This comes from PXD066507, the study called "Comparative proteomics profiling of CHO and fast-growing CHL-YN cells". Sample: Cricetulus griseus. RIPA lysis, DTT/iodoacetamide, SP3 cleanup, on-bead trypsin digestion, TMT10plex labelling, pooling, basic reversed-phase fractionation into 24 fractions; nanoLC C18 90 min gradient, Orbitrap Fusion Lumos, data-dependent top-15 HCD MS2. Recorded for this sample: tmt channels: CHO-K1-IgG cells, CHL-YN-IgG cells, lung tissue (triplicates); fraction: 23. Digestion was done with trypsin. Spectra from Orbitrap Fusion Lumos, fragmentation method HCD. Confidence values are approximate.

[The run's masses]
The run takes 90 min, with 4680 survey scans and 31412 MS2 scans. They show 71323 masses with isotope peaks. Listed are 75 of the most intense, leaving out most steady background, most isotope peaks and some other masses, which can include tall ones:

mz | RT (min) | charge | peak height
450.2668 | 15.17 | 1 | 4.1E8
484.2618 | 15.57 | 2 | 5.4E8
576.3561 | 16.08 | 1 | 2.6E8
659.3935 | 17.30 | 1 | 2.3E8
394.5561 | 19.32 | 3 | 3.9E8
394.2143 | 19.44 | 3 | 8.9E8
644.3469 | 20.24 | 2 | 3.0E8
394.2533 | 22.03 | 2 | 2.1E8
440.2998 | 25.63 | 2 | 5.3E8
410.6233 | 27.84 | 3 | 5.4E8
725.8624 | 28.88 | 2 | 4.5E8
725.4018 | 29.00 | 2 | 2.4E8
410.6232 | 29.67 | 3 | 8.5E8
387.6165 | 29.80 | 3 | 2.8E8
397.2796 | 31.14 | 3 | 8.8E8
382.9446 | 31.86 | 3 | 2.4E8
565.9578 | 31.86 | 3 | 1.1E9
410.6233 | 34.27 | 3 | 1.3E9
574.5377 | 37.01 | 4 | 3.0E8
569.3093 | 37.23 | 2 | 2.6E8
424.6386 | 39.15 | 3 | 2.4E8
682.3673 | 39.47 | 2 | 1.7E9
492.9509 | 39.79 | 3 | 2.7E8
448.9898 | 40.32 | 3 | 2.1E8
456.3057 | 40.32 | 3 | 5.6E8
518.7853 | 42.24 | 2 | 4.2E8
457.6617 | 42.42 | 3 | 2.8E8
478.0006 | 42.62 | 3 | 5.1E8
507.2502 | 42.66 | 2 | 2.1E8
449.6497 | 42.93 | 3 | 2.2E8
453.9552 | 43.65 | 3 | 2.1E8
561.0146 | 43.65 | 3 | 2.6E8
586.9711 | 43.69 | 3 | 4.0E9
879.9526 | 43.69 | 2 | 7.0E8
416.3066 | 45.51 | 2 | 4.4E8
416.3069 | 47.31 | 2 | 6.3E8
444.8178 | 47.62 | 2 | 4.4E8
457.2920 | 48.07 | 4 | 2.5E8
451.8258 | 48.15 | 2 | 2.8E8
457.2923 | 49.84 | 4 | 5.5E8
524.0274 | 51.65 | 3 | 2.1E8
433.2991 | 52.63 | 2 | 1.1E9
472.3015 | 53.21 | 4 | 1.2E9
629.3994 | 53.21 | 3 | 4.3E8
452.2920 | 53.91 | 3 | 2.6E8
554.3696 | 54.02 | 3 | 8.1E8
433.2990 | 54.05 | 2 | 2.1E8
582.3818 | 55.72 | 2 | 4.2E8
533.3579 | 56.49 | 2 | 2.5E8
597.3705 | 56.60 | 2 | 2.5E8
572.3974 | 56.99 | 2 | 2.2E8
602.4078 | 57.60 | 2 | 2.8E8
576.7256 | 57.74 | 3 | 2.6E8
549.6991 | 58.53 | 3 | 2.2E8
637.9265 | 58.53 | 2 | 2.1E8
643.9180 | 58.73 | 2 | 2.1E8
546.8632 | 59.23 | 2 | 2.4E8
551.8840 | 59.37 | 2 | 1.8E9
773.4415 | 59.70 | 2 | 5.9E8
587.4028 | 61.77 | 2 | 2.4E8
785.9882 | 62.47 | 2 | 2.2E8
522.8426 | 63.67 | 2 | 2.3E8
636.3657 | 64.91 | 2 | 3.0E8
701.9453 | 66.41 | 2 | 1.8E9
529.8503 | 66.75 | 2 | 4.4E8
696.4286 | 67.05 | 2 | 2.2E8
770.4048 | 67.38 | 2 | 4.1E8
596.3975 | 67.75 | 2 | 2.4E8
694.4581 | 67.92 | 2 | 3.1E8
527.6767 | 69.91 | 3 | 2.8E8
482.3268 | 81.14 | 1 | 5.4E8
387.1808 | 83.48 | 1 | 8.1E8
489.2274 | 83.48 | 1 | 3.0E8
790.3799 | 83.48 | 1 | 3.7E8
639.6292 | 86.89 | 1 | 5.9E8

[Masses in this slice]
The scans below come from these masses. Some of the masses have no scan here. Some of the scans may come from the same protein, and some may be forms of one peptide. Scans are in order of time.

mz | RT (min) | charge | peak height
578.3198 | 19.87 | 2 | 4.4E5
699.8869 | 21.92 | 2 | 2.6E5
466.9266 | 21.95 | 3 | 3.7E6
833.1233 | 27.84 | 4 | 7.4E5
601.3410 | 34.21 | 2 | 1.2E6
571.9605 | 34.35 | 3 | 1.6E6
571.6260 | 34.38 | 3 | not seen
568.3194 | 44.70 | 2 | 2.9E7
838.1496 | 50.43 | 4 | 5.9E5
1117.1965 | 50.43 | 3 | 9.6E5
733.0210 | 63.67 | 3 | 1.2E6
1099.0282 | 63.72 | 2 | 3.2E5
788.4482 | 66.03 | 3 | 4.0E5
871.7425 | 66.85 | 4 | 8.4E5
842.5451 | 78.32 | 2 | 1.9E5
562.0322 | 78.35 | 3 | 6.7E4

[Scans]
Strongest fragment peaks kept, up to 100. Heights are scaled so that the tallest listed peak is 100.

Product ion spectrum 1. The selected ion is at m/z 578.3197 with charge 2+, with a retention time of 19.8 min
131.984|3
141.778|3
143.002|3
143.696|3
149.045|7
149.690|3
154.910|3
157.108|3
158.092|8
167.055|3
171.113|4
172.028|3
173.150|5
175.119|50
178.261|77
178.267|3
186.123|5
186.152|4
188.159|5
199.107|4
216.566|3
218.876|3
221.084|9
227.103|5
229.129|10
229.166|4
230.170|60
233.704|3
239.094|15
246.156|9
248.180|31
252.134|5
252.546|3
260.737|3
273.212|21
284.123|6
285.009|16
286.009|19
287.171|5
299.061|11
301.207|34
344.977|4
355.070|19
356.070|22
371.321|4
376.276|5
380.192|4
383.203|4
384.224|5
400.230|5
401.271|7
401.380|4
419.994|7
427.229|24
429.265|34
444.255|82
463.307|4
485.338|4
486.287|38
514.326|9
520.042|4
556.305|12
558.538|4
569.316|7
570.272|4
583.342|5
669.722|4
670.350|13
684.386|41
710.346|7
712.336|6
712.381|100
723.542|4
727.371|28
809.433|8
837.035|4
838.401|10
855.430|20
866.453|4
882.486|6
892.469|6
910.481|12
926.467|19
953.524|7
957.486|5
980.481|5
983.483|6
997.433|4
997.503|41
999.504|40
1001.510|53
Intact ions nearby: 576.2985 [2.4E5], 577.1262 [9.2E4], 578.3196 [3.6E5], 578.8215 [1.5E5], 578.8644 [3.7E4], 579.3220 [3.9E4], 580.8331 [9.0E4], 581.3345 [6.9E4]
Likeliest peptide: [+229.1629]-AQGPEPTAR
Confidence in the match: 0.99
Could also be: nothing close
Peak annotations: 157.11 y1-H2O+, 158.09 y1-NH3+, 171.11 int(PT-CO), 175.12 y1+, 199.11 int(PT), 227.10 int(PE), 229.13 y2-NH3+, 230.17 tag ion, 246.16 y2+, 273.21 a1+, 284.12 int(GPE), 301.21 b1+, 401.27 a2+, 427.23 y4-NH3+, 429.27 b2+, 444.26 y4+, 486.29 b3+, 569.32 parent-H2O++, 583.34 b4+, 670.35 y6+, 684.39 a5+, 710.35 y7-NH3+, 712.38 b5+, 727.37 y7+, 809.43 b6+, 838.40 y8-NH3+, 855.43 y8+, 882.49 a7+, 892.47 b7-H2O+, 910.48 b7+

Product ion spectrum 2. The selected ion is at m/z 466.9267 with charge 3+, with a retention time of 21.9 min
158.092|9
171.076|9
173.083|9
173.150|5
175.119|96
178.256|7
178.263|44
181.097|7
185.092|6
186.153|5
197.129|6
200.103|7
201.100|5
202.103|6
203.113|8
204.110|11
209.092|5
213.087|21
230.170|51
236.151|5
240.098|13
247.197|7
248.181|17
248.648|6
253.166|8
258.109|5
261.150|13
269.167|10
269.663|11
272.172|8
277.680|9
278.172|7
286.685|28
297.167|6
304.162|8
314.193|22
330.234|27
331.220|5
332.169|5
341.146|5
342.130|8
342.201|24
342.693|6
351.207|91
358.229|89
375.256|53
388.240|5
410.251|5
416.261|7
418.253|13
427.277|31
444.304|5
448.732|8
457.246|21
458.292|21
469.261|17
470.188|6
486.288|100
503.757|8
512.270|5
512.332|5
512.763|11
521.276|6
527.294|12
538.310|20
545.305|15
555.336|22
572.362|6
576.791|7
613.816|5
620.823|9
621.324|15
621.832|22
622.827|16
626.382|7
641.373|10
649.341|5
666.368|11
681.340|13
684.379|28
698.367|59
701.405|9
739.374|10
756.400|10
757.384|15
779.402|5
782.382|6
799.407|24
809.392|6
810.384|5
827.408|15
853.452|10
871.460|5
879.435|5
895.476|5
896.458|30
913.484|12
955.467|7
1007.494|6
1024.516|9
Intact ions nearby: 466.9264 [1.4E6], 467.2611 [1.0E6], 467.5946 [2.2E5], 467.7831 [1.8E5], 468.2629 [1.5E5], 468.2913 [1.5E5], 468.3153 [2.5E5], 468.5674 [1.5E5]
Likeliest peptide: [+229.1629]-QQPDEQLRR
Confidence in the match: 0.99
Could also be: nothing close
Peak annotations: 158.09 y1-NH3+, 175.12 y1+, 185.09 int(PD-CO), 213.09 int(PD), 230.17 tag ion, 240.10 int(EQ-H2O), 258.11 int(EQ), 278.17 y4-NH3++, 286.69 y4++, 314.19 y2-NH3+, 330.23 a1+, 331.22 y2+, 341.15 int(QPD), 342.13 int(PDE), 342.20 y5-H2O++, 342.69 y5-NH3++, 351.21 y5++, 358.23 b1+, 427.28 y3-NH3+, 444.30 y3+, 448.73 y7-NH3++, 457.25 y7++, 458.29 a2+, 469.26 b2-NH3+, 470.19 int(QPDE), 486.29 b2+, 512.27 y8-H2O++, 512.76 y8-NH3++, 521.28 y8++, 527.29 int(EQLR), 572.36 y4+, 681.34 b4-NH3+, 684.38 y5-NH3+, 698.37 b4+, 701.41 y5+, 739.37 int(PDEQLR), 799.41 y6-NH3+, 809.39 b5-H2O+, 810.38 b5-NH3+, 827.41 b5+, 895.48 y7-H2O+, 896.46 y7-NH3+, 913.48 y7+, 955.47 b6+, 1024.52 y8-NH3+

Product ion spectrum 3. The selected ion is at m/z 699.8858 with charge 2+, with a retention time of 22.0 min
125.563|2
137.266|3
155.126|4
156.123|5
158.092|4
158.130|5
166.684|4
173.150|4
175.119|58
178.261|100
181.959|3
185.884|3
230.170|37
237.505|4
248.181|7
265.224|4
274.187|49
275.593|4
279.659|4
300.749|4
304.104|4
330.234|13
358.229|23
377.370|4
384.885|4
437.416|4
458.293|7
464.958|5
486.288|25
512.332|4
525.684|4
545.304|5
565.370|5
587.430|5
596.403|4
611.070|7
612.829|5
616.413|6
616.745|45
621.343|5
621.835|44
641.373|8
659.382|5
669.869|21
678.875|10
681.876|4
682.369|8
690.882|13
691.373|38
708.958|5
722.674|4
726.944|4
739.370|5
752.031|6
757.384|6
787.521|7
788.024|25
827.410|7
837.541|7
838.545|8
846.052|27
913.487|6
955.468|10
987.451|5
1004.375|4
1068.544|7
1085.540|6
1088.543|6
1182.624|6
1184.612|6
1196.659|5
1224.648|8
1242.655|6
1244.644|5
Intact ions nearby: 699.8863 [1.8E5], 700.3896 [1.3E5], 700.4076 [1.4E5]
The same neutral mass as scan 2, in a different charge state and at about the same time. Shared peaks include that scan's b1+, b2+, b5+, b6+, y1+ and y7+.
Likeliest peptide: [+229.1629]-QQPDEQLRR
Confidence in the match: 0.95
Could also be: nothing close
Peak annotations: 158.09 y1-NH3+, 175.12 y1+, 230.17 tag ion, 330.23 a1+, 358.23 b1+, 458.29 a2+, 486.29 b2+, 612.83 b8++, 690.88 parent-H2O++, 691.37 parent-NH3++, 739.37 int(PDEQLR), 827.41 b5+, 913.49 y7+, 955.47 b6+, 1068.54 b7+, 1196.66 a8+, 1224.65 b8+

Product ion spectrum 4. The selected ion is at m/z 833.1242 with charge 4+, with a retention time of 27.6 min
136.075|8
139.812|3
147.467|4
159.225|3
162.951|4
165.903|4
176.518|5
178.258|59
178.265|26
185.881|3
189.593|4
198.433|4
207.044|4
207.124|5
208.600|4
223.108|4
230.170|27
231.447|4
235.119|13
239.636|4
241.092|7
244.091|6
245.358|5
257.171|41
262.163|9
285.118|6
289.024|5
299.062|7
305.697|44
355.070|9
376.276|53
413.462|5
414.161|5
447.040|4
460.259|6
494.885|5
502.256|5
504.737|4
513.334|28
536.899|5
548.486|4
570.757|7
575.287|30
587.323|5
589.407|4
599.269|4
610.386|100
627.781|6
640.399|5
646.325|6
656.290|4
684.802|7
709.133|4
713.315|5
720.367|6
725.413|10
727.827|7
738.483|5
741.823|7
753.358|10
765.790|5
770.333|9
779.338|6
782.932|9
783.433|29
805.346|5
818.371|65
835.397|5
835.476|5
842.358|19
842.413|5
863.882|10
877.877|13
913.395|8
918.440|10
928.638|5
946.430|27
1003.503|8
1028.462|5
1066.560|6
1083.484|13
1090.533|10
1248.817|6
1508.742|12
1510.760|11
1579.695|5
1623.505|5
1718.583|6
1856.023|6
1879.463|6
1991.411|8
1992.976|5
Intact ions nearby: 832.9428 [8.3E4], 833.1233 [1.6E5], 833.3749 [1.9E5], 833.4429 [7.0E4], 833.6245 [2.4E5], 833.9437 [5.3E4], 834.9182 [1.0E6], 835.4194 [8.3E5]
Likeliest peptide: [+229.1629]-TEN[+0.9840]AGDQHGGGGGGGGSGAAGGGGGESYDDPHK[+229.1629]
Confidence in the match: 0.99
Could also be: nothing close
Peak annotations: 136.08 immonium Y, 207.12 int(PH-CO), 230.17 tag ion, 235.12 int(PH), 244.09 int(DQ), 257.17 y2++, 305.70 y3++, 376.28 y1+, 460.26 b2+, 502.26 y6++, 513.33 y2+, 570.76 b9++, 575.29 b3+, 599.27 b10++, 610.39 y3+, 627.78 b11++, 646.33 b4+, 656.29 b12++, 684.80 b13++, 713.32 b14++, 725.41 y4+, 741.82 b15++, 770.33 b16++, 818.37 b6+, 842.36 b18++, 877.88 b19++, 913.40 b20++, 918.44 a7+, 946.43 b7+, 1003.50 y6+, 1083.48 b8+, 1090.53 y7+

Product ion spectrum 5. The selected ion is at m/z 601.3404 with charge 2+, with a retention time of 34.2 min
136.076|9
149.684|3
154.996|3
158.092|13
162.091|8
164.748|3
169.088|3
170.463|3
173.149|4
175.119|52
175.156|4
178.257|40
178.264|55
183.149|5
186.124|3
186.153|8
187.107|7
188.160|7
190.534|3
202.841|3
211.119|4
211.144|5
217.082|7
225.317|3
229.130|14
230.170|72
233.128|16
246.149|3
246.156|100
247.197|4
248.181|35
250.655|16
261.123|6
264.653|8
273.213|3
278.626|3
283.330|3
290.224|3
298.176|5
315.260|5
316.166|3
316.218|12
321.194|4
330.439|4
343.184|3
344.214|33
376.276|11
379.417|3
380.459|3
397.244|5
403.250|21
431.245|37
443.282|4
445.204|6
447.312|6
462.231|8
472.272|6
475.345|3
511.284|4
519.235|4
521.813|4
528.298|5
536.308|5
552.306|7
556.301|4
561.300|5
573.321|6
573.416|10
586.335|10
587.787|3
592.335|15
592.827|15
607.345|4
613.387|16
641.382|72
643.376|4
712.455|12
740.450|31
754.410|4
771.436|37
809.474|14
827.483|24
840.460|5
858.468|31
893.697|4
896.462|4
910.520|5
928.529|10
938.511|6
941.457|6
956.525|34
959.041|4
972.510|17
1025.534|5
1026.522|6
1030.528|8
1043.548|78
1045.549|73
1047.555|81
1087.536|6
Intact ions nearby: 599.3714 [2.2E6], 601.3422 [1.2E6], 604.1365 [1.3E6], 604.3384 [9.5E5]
Likeliest peptide: [+229.1629]-NSPLVSEAR
Confidence in the match: 0.99
Could also be: nothing close
Peak annotations: 158.09 y1-NH3+, 175.12 y1+, 183.15 int(PL-CO), 187.11 int(VS), 211.14 int(PL), 217.08 int(SE), 229.13 y2-NH3+, 230.17 tag ion, 246.16 y2+, 298.18 int(SPL), 316.22 a1+, 344.21 b1+, 397.24 int(SPLV), 403.25 a2+, 431.25 b2+, 445.20 y4-NH3+, 462.23 y4+, 528.30 b3+, 561.30 y5+, 592.34 parent-H2O++, 592.83 parent-NH3++, 613.39 a4+, 641.38 b4+, 712.46 a5+, 740.45 b5+, 754.41 y7-NH3+, 771.44 y7+, 809.47 b6-H2O+, 827.48 b6+, 840.46 y8-H2O+, 858.47 y8+, 928.53 a7+, 938.51 b7-H2O+, 956.53 b7+

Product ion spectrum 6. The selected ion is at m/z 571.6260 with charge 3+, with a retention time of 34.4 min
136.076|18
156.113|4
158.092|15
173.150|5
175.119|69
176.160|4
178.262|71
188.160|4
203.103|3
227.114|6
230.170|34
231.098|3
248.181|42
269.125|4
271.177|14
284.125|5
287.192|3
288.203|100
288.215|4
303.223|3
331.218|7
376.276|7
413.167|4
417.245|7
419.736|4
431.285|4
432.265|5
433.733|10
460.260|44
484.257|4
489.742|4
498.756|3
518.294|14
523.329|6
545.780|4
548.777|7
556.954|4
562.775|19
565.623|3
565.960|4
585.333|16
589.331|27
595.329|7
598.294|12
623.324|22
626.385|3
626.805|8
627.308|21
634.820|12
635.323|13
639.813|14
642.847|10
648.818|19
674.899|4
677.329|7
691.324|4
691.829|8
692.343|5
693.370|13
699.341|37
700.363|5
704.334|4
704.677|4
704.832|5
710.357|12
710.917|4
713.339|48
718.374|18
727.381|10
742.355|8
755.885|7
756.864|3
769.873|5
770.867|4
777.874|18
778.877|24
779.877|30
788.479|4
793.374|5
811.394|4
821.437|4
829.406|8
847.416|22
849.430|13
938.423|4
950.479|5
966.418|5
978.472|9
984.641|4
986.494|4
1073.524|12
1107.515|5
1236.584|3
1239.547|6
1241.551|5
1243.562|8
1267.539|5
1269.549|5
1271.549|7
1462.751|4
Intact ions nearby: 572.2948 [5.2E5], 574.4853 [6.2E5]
Likeliest peptide: [+229.1629]-TEYSREEATELR
Confidence in the match: 0.99
Could also be: nothing close
Peak annotations: 136.08 immonium Y, 158.09 y1-NH3+, 175.12 y1+, 203.10 int(TE-CO), 230.17 tag ion, 231.10 int(TE), 271.18 y2-NH3+, 288.20 y2+, 303.22 a1+, 331.22 b1+, 417.25 y3+, 432.27 a2+, 433.73 b5++, 460.26 b2+, 489.74 b6-NH3++, 518.29 y4+, 545.78 y9++, 562.78 b7++, 565.62 parent-H2O+++, 565.96 parent-H2O+++ 13C, 589.33 y5+, 595.33 a3+, 598.29 b8++, 623.32 b3+, 627.31 y10++, 639.81 b9-H2O++, 648.82 b9++, 691.83 y11++, 692.34 b4-H2O+, 700.36 y6-H2O+, 704.33 b10-H2O++, 704.83 b10-NH3++, 710.36 b4+, 713.34 b10++, 718.37 y6+, 769.87 b11++, 829.41 y7-H2O+, 847.42 y7+, 849.43 b5-NH3+, 978.47 b6-NH3+, 986.49 y8-NH3+, 1073.52 y9-NH3+, 1107.52 b7-NH3+, 1236.58 y10-NH3+

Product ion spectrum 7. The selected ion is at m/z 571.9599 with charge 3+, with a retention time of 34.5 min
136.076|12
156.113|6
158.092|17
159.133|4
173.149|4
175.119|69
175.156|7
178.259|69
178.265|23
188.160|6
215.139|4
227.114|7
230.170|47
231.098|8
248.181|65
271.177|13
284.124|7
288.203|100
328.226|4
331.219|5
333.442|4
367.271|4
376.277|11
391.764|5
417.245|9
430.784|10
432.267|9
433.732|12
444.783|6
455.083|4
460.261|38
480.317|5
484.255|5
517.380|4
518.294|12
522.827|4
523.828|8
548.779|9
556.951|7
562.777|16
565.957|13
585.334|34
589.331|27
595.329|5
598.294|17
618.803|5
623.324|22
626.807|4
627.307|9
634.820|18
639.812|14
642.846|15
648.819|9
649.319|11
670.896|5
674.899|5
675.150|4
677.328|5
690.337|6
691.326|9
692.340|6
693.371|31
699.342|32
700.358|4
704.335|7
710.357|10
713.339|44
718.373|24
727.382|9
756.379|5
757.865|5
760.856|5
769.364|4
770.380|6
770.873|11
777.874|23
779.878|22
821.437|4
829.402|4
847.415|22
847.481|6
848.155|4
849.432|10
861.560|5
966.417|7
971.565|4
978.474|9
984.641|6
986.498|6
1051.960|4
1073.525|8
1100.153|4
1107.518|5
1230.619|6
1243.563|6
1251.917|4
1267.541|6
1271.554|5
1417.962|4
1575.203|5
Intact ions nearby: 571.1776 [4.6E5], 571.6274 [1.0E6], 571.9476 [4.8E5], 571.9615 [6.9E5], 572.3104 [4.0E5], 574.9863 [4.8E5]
Likeliest peptide: [+229.1629]-TEYSREEATELR as its M+1 isotope
Confidence in the match: 0.99
Could also be: nothing close
Peak annotations: 136.08 immonium Y, 158.09 y1-NH3+, 175.12 y1+, 230.17 tag ion, 231.10 int(TE), 271.18 y2-NH3+, 288.20 y2+, 331.22 b1+, 417.25 y3+, 432.27 a2+, 433.73 b5++, 460.26 b2+, 518.29 y4+, 562.78 b7++, 565.96 parent-NH3+++, 589.33 y5+, 595.33 a3+, 598.29 b8++, 623.32 b3+, 627.31 y10++, 639.81 b9-H2O++, 648.82 b9++, 649.32 b9++ 13C, 692.34 b4-H2O+, 700.36 y6-H2O+, 704.34 b10-H2O++, 710.36 b4+, 713.34 b10++, 718.37 y6+, 829.40 y7-H2O+, 847.42 y7+, 849.43 b5-NH3+, 978.47 b6-NH3+, 986.50 y8-NH3+, 1073.53 y9-NH3+, 1107.52 b7-NH3+

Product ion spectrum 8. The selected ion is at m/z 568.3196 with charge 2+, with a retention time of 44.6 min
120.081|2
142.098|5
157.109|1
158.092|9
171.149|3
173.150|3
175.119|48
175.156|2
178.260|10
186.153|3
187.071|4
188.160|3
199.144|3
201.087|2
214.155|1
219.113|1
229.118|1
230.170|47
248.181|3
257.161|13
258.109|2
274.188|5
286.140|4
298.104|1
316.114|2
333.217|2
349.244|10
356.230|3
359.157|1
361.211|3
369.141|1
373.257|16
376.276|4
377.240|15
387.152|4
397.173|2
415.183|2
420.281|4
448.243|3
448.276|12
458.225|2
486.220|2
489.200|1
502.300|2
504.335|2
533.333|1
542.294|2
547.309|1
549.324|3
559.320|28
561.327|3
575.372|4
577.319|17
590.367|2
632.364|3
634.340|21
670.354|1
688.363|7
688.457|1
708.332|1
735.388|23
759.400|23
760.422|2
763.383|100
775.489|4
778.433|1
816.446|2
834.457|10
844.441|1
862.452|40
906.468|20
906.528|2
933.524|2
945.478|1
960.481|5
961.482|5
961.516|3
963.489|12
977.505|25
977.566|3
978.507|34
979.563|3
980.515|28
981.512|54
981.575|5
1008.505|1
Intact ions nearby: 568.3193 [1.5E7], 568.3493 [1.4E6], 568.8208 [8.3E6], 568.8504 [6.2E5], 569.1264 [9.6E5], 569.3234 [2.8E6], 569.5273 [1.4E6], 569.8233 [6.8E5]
Likeliest peptide: [+229.1629]-FAEGEVVR
Confidence in the match: 0.99
Could also be: nothing close
Peak annotations: 120.08 immonium F, 157.11 y1-H2O+, 158.09 y1-NH3+, 171.15 int(VV-CO), 175.12 y1+, 187.07 int(EG), 199.14 int(VV), 201.09 int(AE), 229.12 int(EV), 230.17 tag ion, 257.16 y2-NH3+, 258.11 int(AEG), 274.19 y2+, 286.14 int(GEV), 298.10 int(EGE-H2O), 316.11 int(EGE), 349.24 a1+, 356.23 y3-NH3+, 373.26 y3+, 377.24 b1+, 387.15 int(AEGE), 415.18 int(EGEV), 420.28 a2+, 448.28 b2+, 502.30 y4+, 542.29 y5-NH3+, 549.32 a3+, 559.32 y5+, 577.32 b3+, 634.34 b4+, 670.35 y6-H2O+, 688.36 y6+, 735.39 a5+, 759.40 y7+, 763.38 b5+, 834.46 a6+, 844.44 b6-H2O+, 862.45 b6+, 933.52 a7+, 961.52 b7+

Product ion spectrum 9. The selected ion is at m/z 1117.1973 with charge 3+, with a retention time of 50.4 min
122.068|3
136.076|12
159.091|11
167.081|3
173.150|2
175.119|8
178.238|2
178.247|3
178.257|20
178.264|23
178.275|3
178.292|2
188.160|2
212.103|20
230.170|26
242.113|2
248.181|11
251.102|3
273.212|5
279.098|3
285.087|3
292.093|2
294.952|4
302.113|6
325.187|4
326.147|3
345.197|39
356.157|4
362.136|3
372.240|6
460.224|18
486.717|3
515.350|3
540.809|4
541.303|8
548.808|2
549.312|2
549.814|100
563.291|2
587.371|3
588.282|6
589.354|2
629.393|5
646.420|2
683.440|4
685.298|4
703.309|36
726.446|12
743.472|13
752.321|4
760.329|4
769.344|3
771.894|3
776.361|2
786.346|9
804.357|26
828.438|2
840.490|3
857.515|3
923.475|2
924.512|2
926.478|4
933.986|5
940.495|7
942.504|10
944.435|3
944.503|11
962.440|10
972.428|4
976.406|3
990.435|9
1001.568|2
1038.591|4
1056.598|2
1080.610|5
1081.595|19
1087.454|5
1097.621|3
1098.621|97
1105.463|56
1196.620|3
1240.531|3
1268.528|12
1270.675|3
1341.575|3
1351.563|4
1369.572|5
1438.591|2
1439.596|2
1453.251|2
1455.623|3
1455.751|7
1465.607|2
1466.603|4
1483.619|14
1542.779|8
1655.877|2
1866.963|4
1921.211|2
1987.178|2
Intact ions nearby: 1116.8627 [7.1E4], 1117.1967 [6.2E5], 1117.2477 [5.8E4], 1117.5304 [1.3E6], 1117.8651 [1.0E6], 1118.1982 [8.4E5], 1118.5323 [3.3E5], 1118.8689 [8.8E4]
Likeliest peptide: [+229.1629]-N[+0.9840]DQDTWDYTNPNLSGQGDPGSNPNK[+229.1629]R
Confidence in the match: 0.99
Could also be: nothing close
Peak annotations: 136.08 immonium Y, 159.09 immonium W, 175.12 y1+, 212.10 int(NP), 230.17 tag ion, 242.11 int(PGS), 251.10 int(DY-CO), 279.10 int(DY), 302.11 int(WD), 325.19 int(PNL), 326.15 int(NPN), 345.20 b1+, 356.16 int(PGSN), 372.24 y4++, 460.22 b2+, 515.35 y2-NH3+, 540.81 y8-H2O++, 541.30 y8-NH3++, 549.81 y8++, 588.28 b3+, 629.39 y3-NH3+, 646.42 y3+, 685.30 b4-H2O+, 703.31 b4+, 726.45 y4-NH3+, 743.47 y4+, 771.89 y13++, 776.36 a5+, 786.35 b5-H2O+, 804.36 b5+, 828.44 y14++, 840.49 y5-NH3+, 857.52 y5+, 933.99 y16++, 962.44 a6+, 972.43 b6-H2O+, 990.44 b6+, 1001.57 y7+, 1080.61 y8-H2O+, 1081.60 y8-NH3+, 1087.45 b7-H2O+, 1098.62 y8+, 1105.46 b7+, 1196.62 y9-NH3+, 1240.53 a8+, 1268.53 b8+, 1270.68 y10+, 1341.58 a9+, 1351.56 b9-H2O+, 1369.57 b9+, 1455.62 a10+, 1455.75 y12+, 1465.61 b10-H2O+, 1466.60 b10-NH3+, 1483.62 b10+, 1542.78 y13+, 1655.88 y14+, 1866.96 y16+

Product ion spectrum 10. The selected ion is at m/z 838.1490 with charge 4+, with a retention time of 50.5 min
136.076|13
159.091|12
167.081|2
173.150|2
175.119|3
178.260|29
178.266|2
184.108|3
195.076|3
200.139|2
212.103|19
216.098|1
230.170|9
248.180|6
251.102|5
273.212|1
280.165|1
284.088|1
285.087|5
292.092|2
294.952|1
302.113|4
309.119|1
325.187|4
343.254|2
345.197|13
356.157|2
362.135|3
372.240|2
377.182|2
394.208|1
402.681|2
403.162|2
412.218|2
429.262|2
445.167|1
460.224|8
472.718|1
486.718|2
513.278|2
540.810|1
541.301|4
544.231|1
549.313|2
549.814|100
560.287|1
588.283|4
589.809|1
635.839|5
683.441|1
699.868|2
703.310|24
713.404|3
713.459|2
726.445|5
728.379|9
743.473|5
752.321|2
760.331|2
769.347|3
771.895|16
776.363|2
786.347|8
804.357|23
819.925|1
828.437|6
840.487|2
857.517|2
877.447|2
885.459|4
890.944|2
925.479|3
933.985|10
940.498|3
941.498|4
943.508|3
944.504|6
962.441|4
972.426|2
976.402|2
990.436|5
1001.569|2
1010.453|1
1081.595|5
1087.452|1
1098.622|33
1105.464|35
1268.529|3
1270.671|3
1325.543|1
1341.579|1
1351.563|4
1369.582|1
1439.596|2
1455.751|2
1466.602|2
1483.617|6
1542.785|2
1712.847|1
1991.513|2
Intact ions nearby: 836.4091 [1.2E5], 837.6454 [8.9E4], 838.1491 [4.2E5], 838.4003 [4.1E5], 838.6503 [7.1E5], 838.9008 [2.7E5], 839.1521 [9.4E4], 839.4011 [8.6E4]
Same neutral mass as scan 9, at another charge and at about the same time. Recurring here: that scan's y8+, y8++, y10+, y12+, y13+, y13++, y14++ and y16++.
Likeliest peptide: [+229.1629]-N[+0.9840]DQDTWDYTNPNLSGQGDPGSNPNK[+229.1629]R
Confidence in the match: 0.99
Could also be: nothing close
Peak annotations: 136.08 immonium Y, 159.09 immonium W, 175.12 y1+, 184.11 int(NP-CO), 212.10 int(NP), 216.10 int(TN), 230.17 tag ion, 302.11 int(WD), 325.19 int(PNL), 345.20 b1+, 356.16 int(PGSN), 372.24 y4++, 403.16 int(DTW), 412.22 int(PNLS), 429.26 y5++, 460.22 b2+, 540.81 y8-H2O++, 541.30 y8-NH3++, 549.81 y8++, 560.29 a3+, 588.28 b3+, 635.84 y10++, 699.87 y11++, 703.31 b4+, 726.45 y4-NH3+, 728.38 y12++, 743.47 y4+, 771.90 y13++, 776.36 a5+, 786.35 b5-H2O+, 804.36 b5+, 819.93 y14-NH3++, 828.44 y14++, 840.49 y5-NH3+, 857.52 y5+, 885.46 y15++, 925.48 y16-NH3++, 933.99 y16++, 962.44 a6+, 972.43 b6-H2O+, 990.44 b6+, 1001.57 y7+, 1081.60 y8-NH3+, 1087.45 b7-H2O+, 1098.62 y8+, 1105.46 b7+, 1268.53 b8+, 1270.67 y10+, 1341.58 a9+, 1351.56 b9-H2O+, 1369.58 b9+, 1455.75 y12+, 1466.60 b10-NH3+, 1483.62 b10+, 1542.79 y13+

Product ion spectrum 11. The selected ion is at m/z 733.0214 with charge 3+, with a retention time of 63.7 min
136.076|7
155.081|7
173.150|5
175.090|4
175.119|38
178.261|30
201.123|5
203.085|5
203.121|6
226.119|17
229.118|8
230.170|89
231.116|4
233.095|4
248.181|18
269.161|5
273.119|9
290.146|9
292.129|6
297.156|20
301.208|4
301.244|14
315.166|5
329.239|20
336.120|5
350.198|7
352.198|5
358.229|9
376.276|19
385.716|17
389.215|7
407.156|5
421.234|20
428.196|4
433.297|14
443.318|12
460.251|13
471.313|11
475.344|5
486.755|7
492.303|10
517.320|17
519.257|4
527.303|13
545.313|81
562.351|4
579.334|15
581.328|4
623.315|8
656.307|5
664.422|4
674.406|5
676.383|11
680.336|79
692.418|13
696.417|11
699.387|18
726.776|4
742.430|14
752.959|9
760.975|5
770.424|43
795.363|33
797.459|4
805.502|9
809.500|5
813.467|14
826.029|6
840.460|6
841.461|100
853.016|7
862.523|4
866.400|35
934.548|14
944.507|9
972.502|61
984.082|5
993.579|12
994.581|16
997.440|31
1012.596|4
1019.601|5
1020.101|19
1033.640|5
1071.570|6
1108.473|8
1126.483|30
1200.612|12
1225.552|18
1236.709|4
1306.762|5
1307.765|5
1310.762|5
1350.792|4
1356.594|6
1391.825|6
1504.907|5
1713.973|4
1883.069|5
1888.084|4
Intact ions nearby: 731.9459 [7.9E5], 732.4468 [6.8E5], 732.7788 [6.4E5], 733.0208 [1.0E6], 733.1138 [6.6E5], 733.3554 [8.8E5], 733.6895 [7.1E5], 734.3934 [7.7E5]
Likeliest peptide: [+229.1629]-SK[+100.0160]PGAAMVEMADGYAVDR
Confidence in the match: 0.90
Could also be: nothing close
Peak annotations: 136.08 immonium Y, 155.08 int(PG), 175.09 int(AM-CO), 175.12 y1+, 201.12 int(VE-CO), 203.09 int(AM), 203.12 int(MV-CO), 226.12 int(PGA), 229.12 int(VE), 230.17 tag ion, 231.12 int(MV), 273.12 y2-NH3+, 290.15 y2+, 292.13 int(GYA), 297.16 int(PGAA), 336.12 int(DGY), 350.20 b4++, 385.72 b5++, 389.22 y3+, 407.16 int(ADGY), 421.23 b6++, 428.20 int(PGAAM), 460.25 y4+, 486.76 b7++, 517.32 a2+, 527.30 b2-H2O+, 545.31 b2+, 623.32 y5+, 680.34 y6+, 699.39 b4+, 742.43 a5+, 770.42 b5+, 795.36 y7+, 813.47 a6+, 841.46 b6+, 866.40 y8+, 944.51 a7+, 972.50 b7+, 997.44 y9+, 1071.57 b8+, 1108.47 y10-H2O+, 1126.48 y10+, 1200.61 b9+, 1225.55 y11+, 1356.59 y12+

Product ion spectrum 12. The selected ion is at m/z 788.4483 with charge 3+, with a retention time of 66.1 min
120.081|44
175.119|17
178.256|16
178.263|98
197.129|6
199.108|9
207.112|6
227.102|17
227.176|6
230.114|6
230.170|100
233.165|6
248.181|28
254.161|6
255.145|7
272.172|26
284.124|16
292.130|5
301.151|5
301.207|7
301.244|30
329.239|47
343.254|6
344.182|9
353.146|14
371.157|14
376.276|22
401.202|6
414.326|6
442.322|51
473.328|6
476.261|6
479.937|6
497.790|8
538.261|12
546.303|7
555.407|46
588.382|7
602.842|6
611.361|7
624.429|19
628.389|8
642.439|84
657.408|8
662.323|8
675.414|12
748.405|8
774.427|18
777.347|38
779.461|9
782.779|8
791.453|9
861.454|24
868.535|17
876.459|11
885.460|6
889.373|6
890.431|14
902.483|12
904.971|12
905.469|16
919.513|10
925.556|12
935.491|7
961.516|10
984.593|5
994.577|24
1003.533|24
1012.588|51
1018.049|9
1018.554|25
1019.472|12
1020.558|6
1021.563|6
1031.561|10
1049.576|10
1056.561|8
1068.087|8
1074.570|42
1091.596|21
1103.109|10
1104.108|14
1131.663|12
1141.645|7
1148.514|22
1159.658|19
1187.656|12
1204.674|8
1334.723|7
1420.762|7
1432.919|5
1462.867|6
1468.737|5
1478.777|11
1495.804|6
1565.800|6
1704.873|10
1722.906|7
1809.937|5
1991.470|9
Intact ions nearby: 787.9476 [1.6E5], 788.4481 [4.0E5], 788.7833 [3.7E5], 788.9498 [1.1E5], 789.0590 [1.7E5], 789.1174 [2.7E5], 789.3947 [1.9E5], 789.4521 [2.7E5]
Likeliest peptide: [+229.1629]-VILSPEGSFIATQYSLRPR
Confidence in the match: 0.99
Could also be: nothing close
Peak annotations: 120.08 immonium F, 175.12 y1+, 199.11 int(PE-CO), 227.10 int(PE), 227.18 int(IL), 230.11 int(TQ), 230.17 tag ion, 254.16 y2-H2O+, 255.15 y2-NH3+, 272.17 y2+, 284.12 int(PEG), 292.13 int(QY), 301.15 int(ATQ), 301.24 a1+, 329.24 b1+, 371.16 int(SPEG), 414.33 a2+, 442.32 b2+, 546.30 y9++, 555.41 b3+, 602.84 y10++, 611.36 y5-NH3+, 624.43 b4-H2O+, 628.39 y5+, 642.44 b4+, 748.41 y13++, 774.43 y6-NH3+, 782.78 parent-NH3+++, 791.45 y6+, 861.45 y15++, 868.54 b6+, 902.48 y7-NH3+, 904.97 y16++, 905.47 y16++ 13C, 919.51 y7+, 925.56 b7+, 961.52 y17++, 984.59 a8+, 994.58 b8-H2O+, 1003.53 y8-NH3+, 1012.59 b8+, 1018.05 y18++, 1020.56 y8+, 1021.56 y8+ 13C, 1074.57 y9-NH3+, 1091.60 y9+, 1131.66 a9+, 1141.65 b9-H2O+, 1159.66 b9+, 1187.66 y10-NH3+, 1204.67 y10+, 1334.72 y11-NH3+, 1420.76 y12-H2O+, 1478.78 y13-NH3+, 1495.80 y13+, 1704.87 y15-NH3+

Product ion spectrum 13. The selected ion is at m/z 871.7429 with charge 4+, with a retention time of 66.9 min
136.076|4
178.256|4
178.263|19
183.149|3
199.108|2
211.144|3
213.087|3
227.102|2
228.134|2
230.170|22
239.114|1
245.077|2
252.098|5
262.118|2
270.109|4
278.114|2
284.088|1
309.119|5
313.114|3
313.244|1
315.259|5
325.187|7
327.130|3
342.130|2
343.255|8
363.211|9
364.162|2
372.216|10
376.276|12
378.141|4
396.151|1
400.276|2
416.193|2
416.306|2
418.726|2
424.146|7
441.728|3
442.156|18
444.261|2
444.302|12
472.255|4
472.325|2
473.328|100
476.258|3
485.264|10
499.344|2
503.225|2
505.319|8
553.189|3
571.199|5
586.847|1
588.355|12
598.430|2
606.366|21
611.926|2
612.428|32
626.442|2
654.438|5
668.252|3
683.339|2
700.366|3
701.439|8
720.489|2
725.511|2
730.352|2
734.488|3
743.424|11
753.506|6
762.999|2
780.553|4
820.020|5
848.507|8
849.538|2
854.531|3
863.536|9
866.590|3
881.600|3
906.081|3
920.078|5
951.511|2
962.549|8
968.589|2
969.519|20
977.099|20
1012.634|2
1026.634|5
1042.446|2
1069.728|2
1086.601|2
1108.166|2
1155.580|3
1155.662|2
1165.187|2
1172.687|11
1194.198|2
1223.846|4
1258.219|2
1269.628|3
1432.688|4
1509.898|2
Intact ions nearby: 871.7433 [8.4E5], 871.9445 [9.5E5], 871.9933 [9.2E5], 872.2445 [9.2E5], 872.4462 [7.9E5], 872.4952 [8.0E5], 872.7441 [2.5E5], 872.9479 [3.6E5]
Likeliest peptide: [+229.1629]-LTPLVLK[+229.1629]PFGNSINVYNGEPEHTEK[+229.1629]
Confidence in the match: 0.99
Could also be: nothing close
Peak annotations: 136.08 immonium Y, 183.15 int(PL-CO), 199.11 int(TP), 211.14 int(PL), 227.10 int(EP), 228.13 int(IN), 230.17 tag ion, 239.11 int(HT), 278.11 int(YN), 315.26 a1+, 343.26 b1+, 363.21 y4-H2O++, 364.16 int(PEH), 372.22 y4++, 376.28 y1+, 416.19 int(PFGN), 416.31 a2+, 444.30 b2+, 476.26 y6-H2O++, 485.26 y6++, 503.23 int(PFGNS), 505.32 y2+, 588.36 y3-H2O+, 606.37 y3+, 612.43 b7++, 626.44 a4+, 654.44 b4+, 725.51 a5+, 734.49 b9++, 743.42 y4+, 753.51 b5+, 763.00 b10++, 780.55 int(PLVLK[+229.1629]), 820.02 b11++, 854.53 b12-H2O++, 863.54 b12++, 866.59 b6+, 920.08 b13++, 951.51 y6-H2O+, 968.59 b14-NH3++, 969.52 y6+, 977.10 b14++, 1026.63 b15++, 1108.17 b16++, 1155.58 y8+, 1165.19 b17++, 1223.85 b7+, 1258.22 b19++, 1269.63 y9+, 1432.69 y10+

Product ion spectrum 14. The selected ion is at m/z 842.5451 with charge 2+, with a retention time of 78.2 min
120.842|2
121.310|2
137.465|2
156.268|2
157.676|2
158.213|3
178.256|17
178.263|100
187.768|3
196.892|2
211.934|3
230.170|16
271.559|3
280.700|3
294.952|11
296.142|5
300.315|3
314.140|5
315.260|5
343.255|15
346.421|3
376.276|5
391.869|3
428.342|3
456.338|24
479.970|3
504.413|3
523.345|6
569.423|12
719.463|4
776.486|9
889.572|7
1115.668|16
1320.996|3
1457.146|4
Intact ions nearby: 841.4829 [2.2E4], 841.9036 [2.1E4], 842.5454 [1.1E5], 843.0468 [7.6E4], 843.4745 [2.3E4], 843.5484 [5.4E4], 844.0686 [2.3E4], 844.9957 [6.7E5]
Likeliest peptide: [+229.1629]-LILPELGPVFK[+229.1629]
Confidence in the match: 0.99
Could also be: nothing close
Peak annotations: 230.17 tag ion, 315.26 a1+, 343.26 b1+, 376.28 y1+, 428.34 a2+, 456.34 b2+, 523.35 y2+, 569.42 b3+, 719.46 y4+, 776.49 y5+, 889.57 y6+, 1115.67 y8+

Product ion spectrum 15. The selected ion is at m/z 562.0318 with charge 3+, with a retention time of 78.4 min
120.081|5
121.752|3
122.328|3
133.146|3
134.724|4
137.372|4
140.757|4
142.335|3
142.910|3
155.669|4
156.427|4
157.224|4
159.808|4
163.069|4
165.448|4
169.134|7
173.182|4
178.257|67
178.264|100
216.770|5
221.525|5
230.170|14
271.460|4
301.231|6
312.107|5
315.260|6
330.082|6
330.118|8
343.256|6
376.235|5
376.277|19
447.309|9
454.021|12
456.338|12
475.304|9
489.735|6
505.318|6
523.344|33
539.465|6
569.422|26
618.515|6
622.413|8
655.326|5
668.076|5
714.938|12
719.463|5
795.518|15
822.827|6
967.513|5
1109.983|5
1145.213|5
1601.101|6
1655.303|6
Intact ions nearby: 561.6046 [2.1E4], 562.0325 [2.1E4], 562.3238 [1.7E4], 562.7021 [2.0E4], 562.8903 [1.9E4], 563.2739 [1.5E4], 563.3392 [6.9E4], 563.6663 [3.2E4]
The same neutral mass as scan 14, at another charge and at about the same time. Shared peaks include that scan's b1+, b2+, b3+, y1+, y2+ and y4+.
Likeliest peptide: [+229.1629]-LILPELGPVFK[+229.1629]
Confidence in the match: 0.99
Could also be: nothing close
Peak annotations: 120.08 immonium F, 230.17 tag ion, 315.26 a1+, 343.26 b1+, 376.28 y1+, 456.34 b2+, 523.34 y2+, 569.42 b3+, 622.41 y3+, 719.46 y4+, 795.52 b5+

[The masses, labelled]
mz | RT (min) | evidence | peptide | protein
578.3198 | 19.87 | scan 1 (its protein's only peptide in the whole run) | [+229.1629]-AQGPEPTAR | Cdan1 (rests on one peptide)
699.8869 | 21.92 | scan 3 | [+229.1629]-QQPDEQLRR | Hnrnpl
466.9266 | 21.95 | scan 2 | [+229.1629]-QQPDEQLRR | Hnrnpl
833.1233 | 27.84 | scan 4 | [+229.1629]-TEN[+0.9840]AGDQHGGGGGGGGSGAAGGGGGESYDDPHK[+229.1629] | Hnrnpl
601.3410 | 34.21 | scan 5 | [+229.1629]-NSPLVSEAR | Tetratricopeptide repeat and ankyrin repeat containing 1 (A0A8C2QFD0)
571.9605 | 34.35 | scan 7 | [+229.1629]-TEYSREEATELR as its M+1 isotope | Tetratricopeptide repeat and ankyrin repeat containing 1 (A0A8C2QFD0)
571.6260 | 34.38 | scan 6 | [+229.1629]-TEYSREEATELR | Tetratricopeptide repeat and ankyrin repeat containing 1 (A0A8C2QFD0)
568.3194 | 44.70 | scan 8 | [+229.1629]-FAEGEVVR | Lbr
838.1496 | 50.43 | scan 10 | [+229.1629]-N[+0.9840]DQDTWDYTNPNLSGQGDPGSNPNK[+229.1629]R | Hnrnpl
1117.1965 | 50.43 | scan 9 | [+229.1629]-N[+0.9840]DQDTWDYTNPNLSGQGDPGSNPNK[+229.1629]R | Hnrnpl
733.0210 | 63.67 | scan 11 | [+229.1629]-SK[+100.0160]PGAAMVEMADGYAVDR | Hnrnpl
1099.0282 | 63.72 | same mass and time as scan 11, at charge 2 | [+229.1629]-SK[+100.0160]PGAAMVEMADGYAVDR | Hnrnpl
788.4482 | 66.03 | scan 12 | [+229.1629]-VILSPEGSFIATQYSLRPR | Lbr
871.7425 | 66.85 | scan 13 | [+229.1629]-LTPLVLK[+229.1629]PFGNSINVYNGEPEHTEK[+229.1629] | Lbr
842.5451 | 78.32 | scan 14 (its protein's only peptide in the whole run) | [+229.1629]-LILPELGPVFK[+229.1629] | SCY1-like protein 2 isoform X2 (A0A9J7J7E3) (rests on one peptide)
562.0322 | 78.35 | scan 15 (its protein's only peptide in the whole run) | [+229.1629]-LILPELGPVFK[+229.1629] | SCY1-like protein 2 isoform X2 (A0A9J7J7E3) (rests on one peptide)

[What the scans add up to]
- Scans 2, 3, 4, 9, 10 and 11: 4 peptides of Heterogeneous nuclear ribonucleoprotein L (Hnrnpl, A0A8C2L885). These scans cover residues 20-28, 63-95, 277-302 and 453-470 of its 625 residues.
- Scans 5, 6 and 7: 2 peptides of Tetratricopeptide repeat and ankyrin repeat containing 1 (A0A8C2QFD0). These scans cover residues 807-815 and 2768-2779 of its 2993 residues.
- Scans 8, 12 and 13: 3 peptides of Delta(14)-sterol reductase LBR (Lbr, G3GRA0). These scans cover residues 6-13, 120-144 and 156-174 of its 619 residues.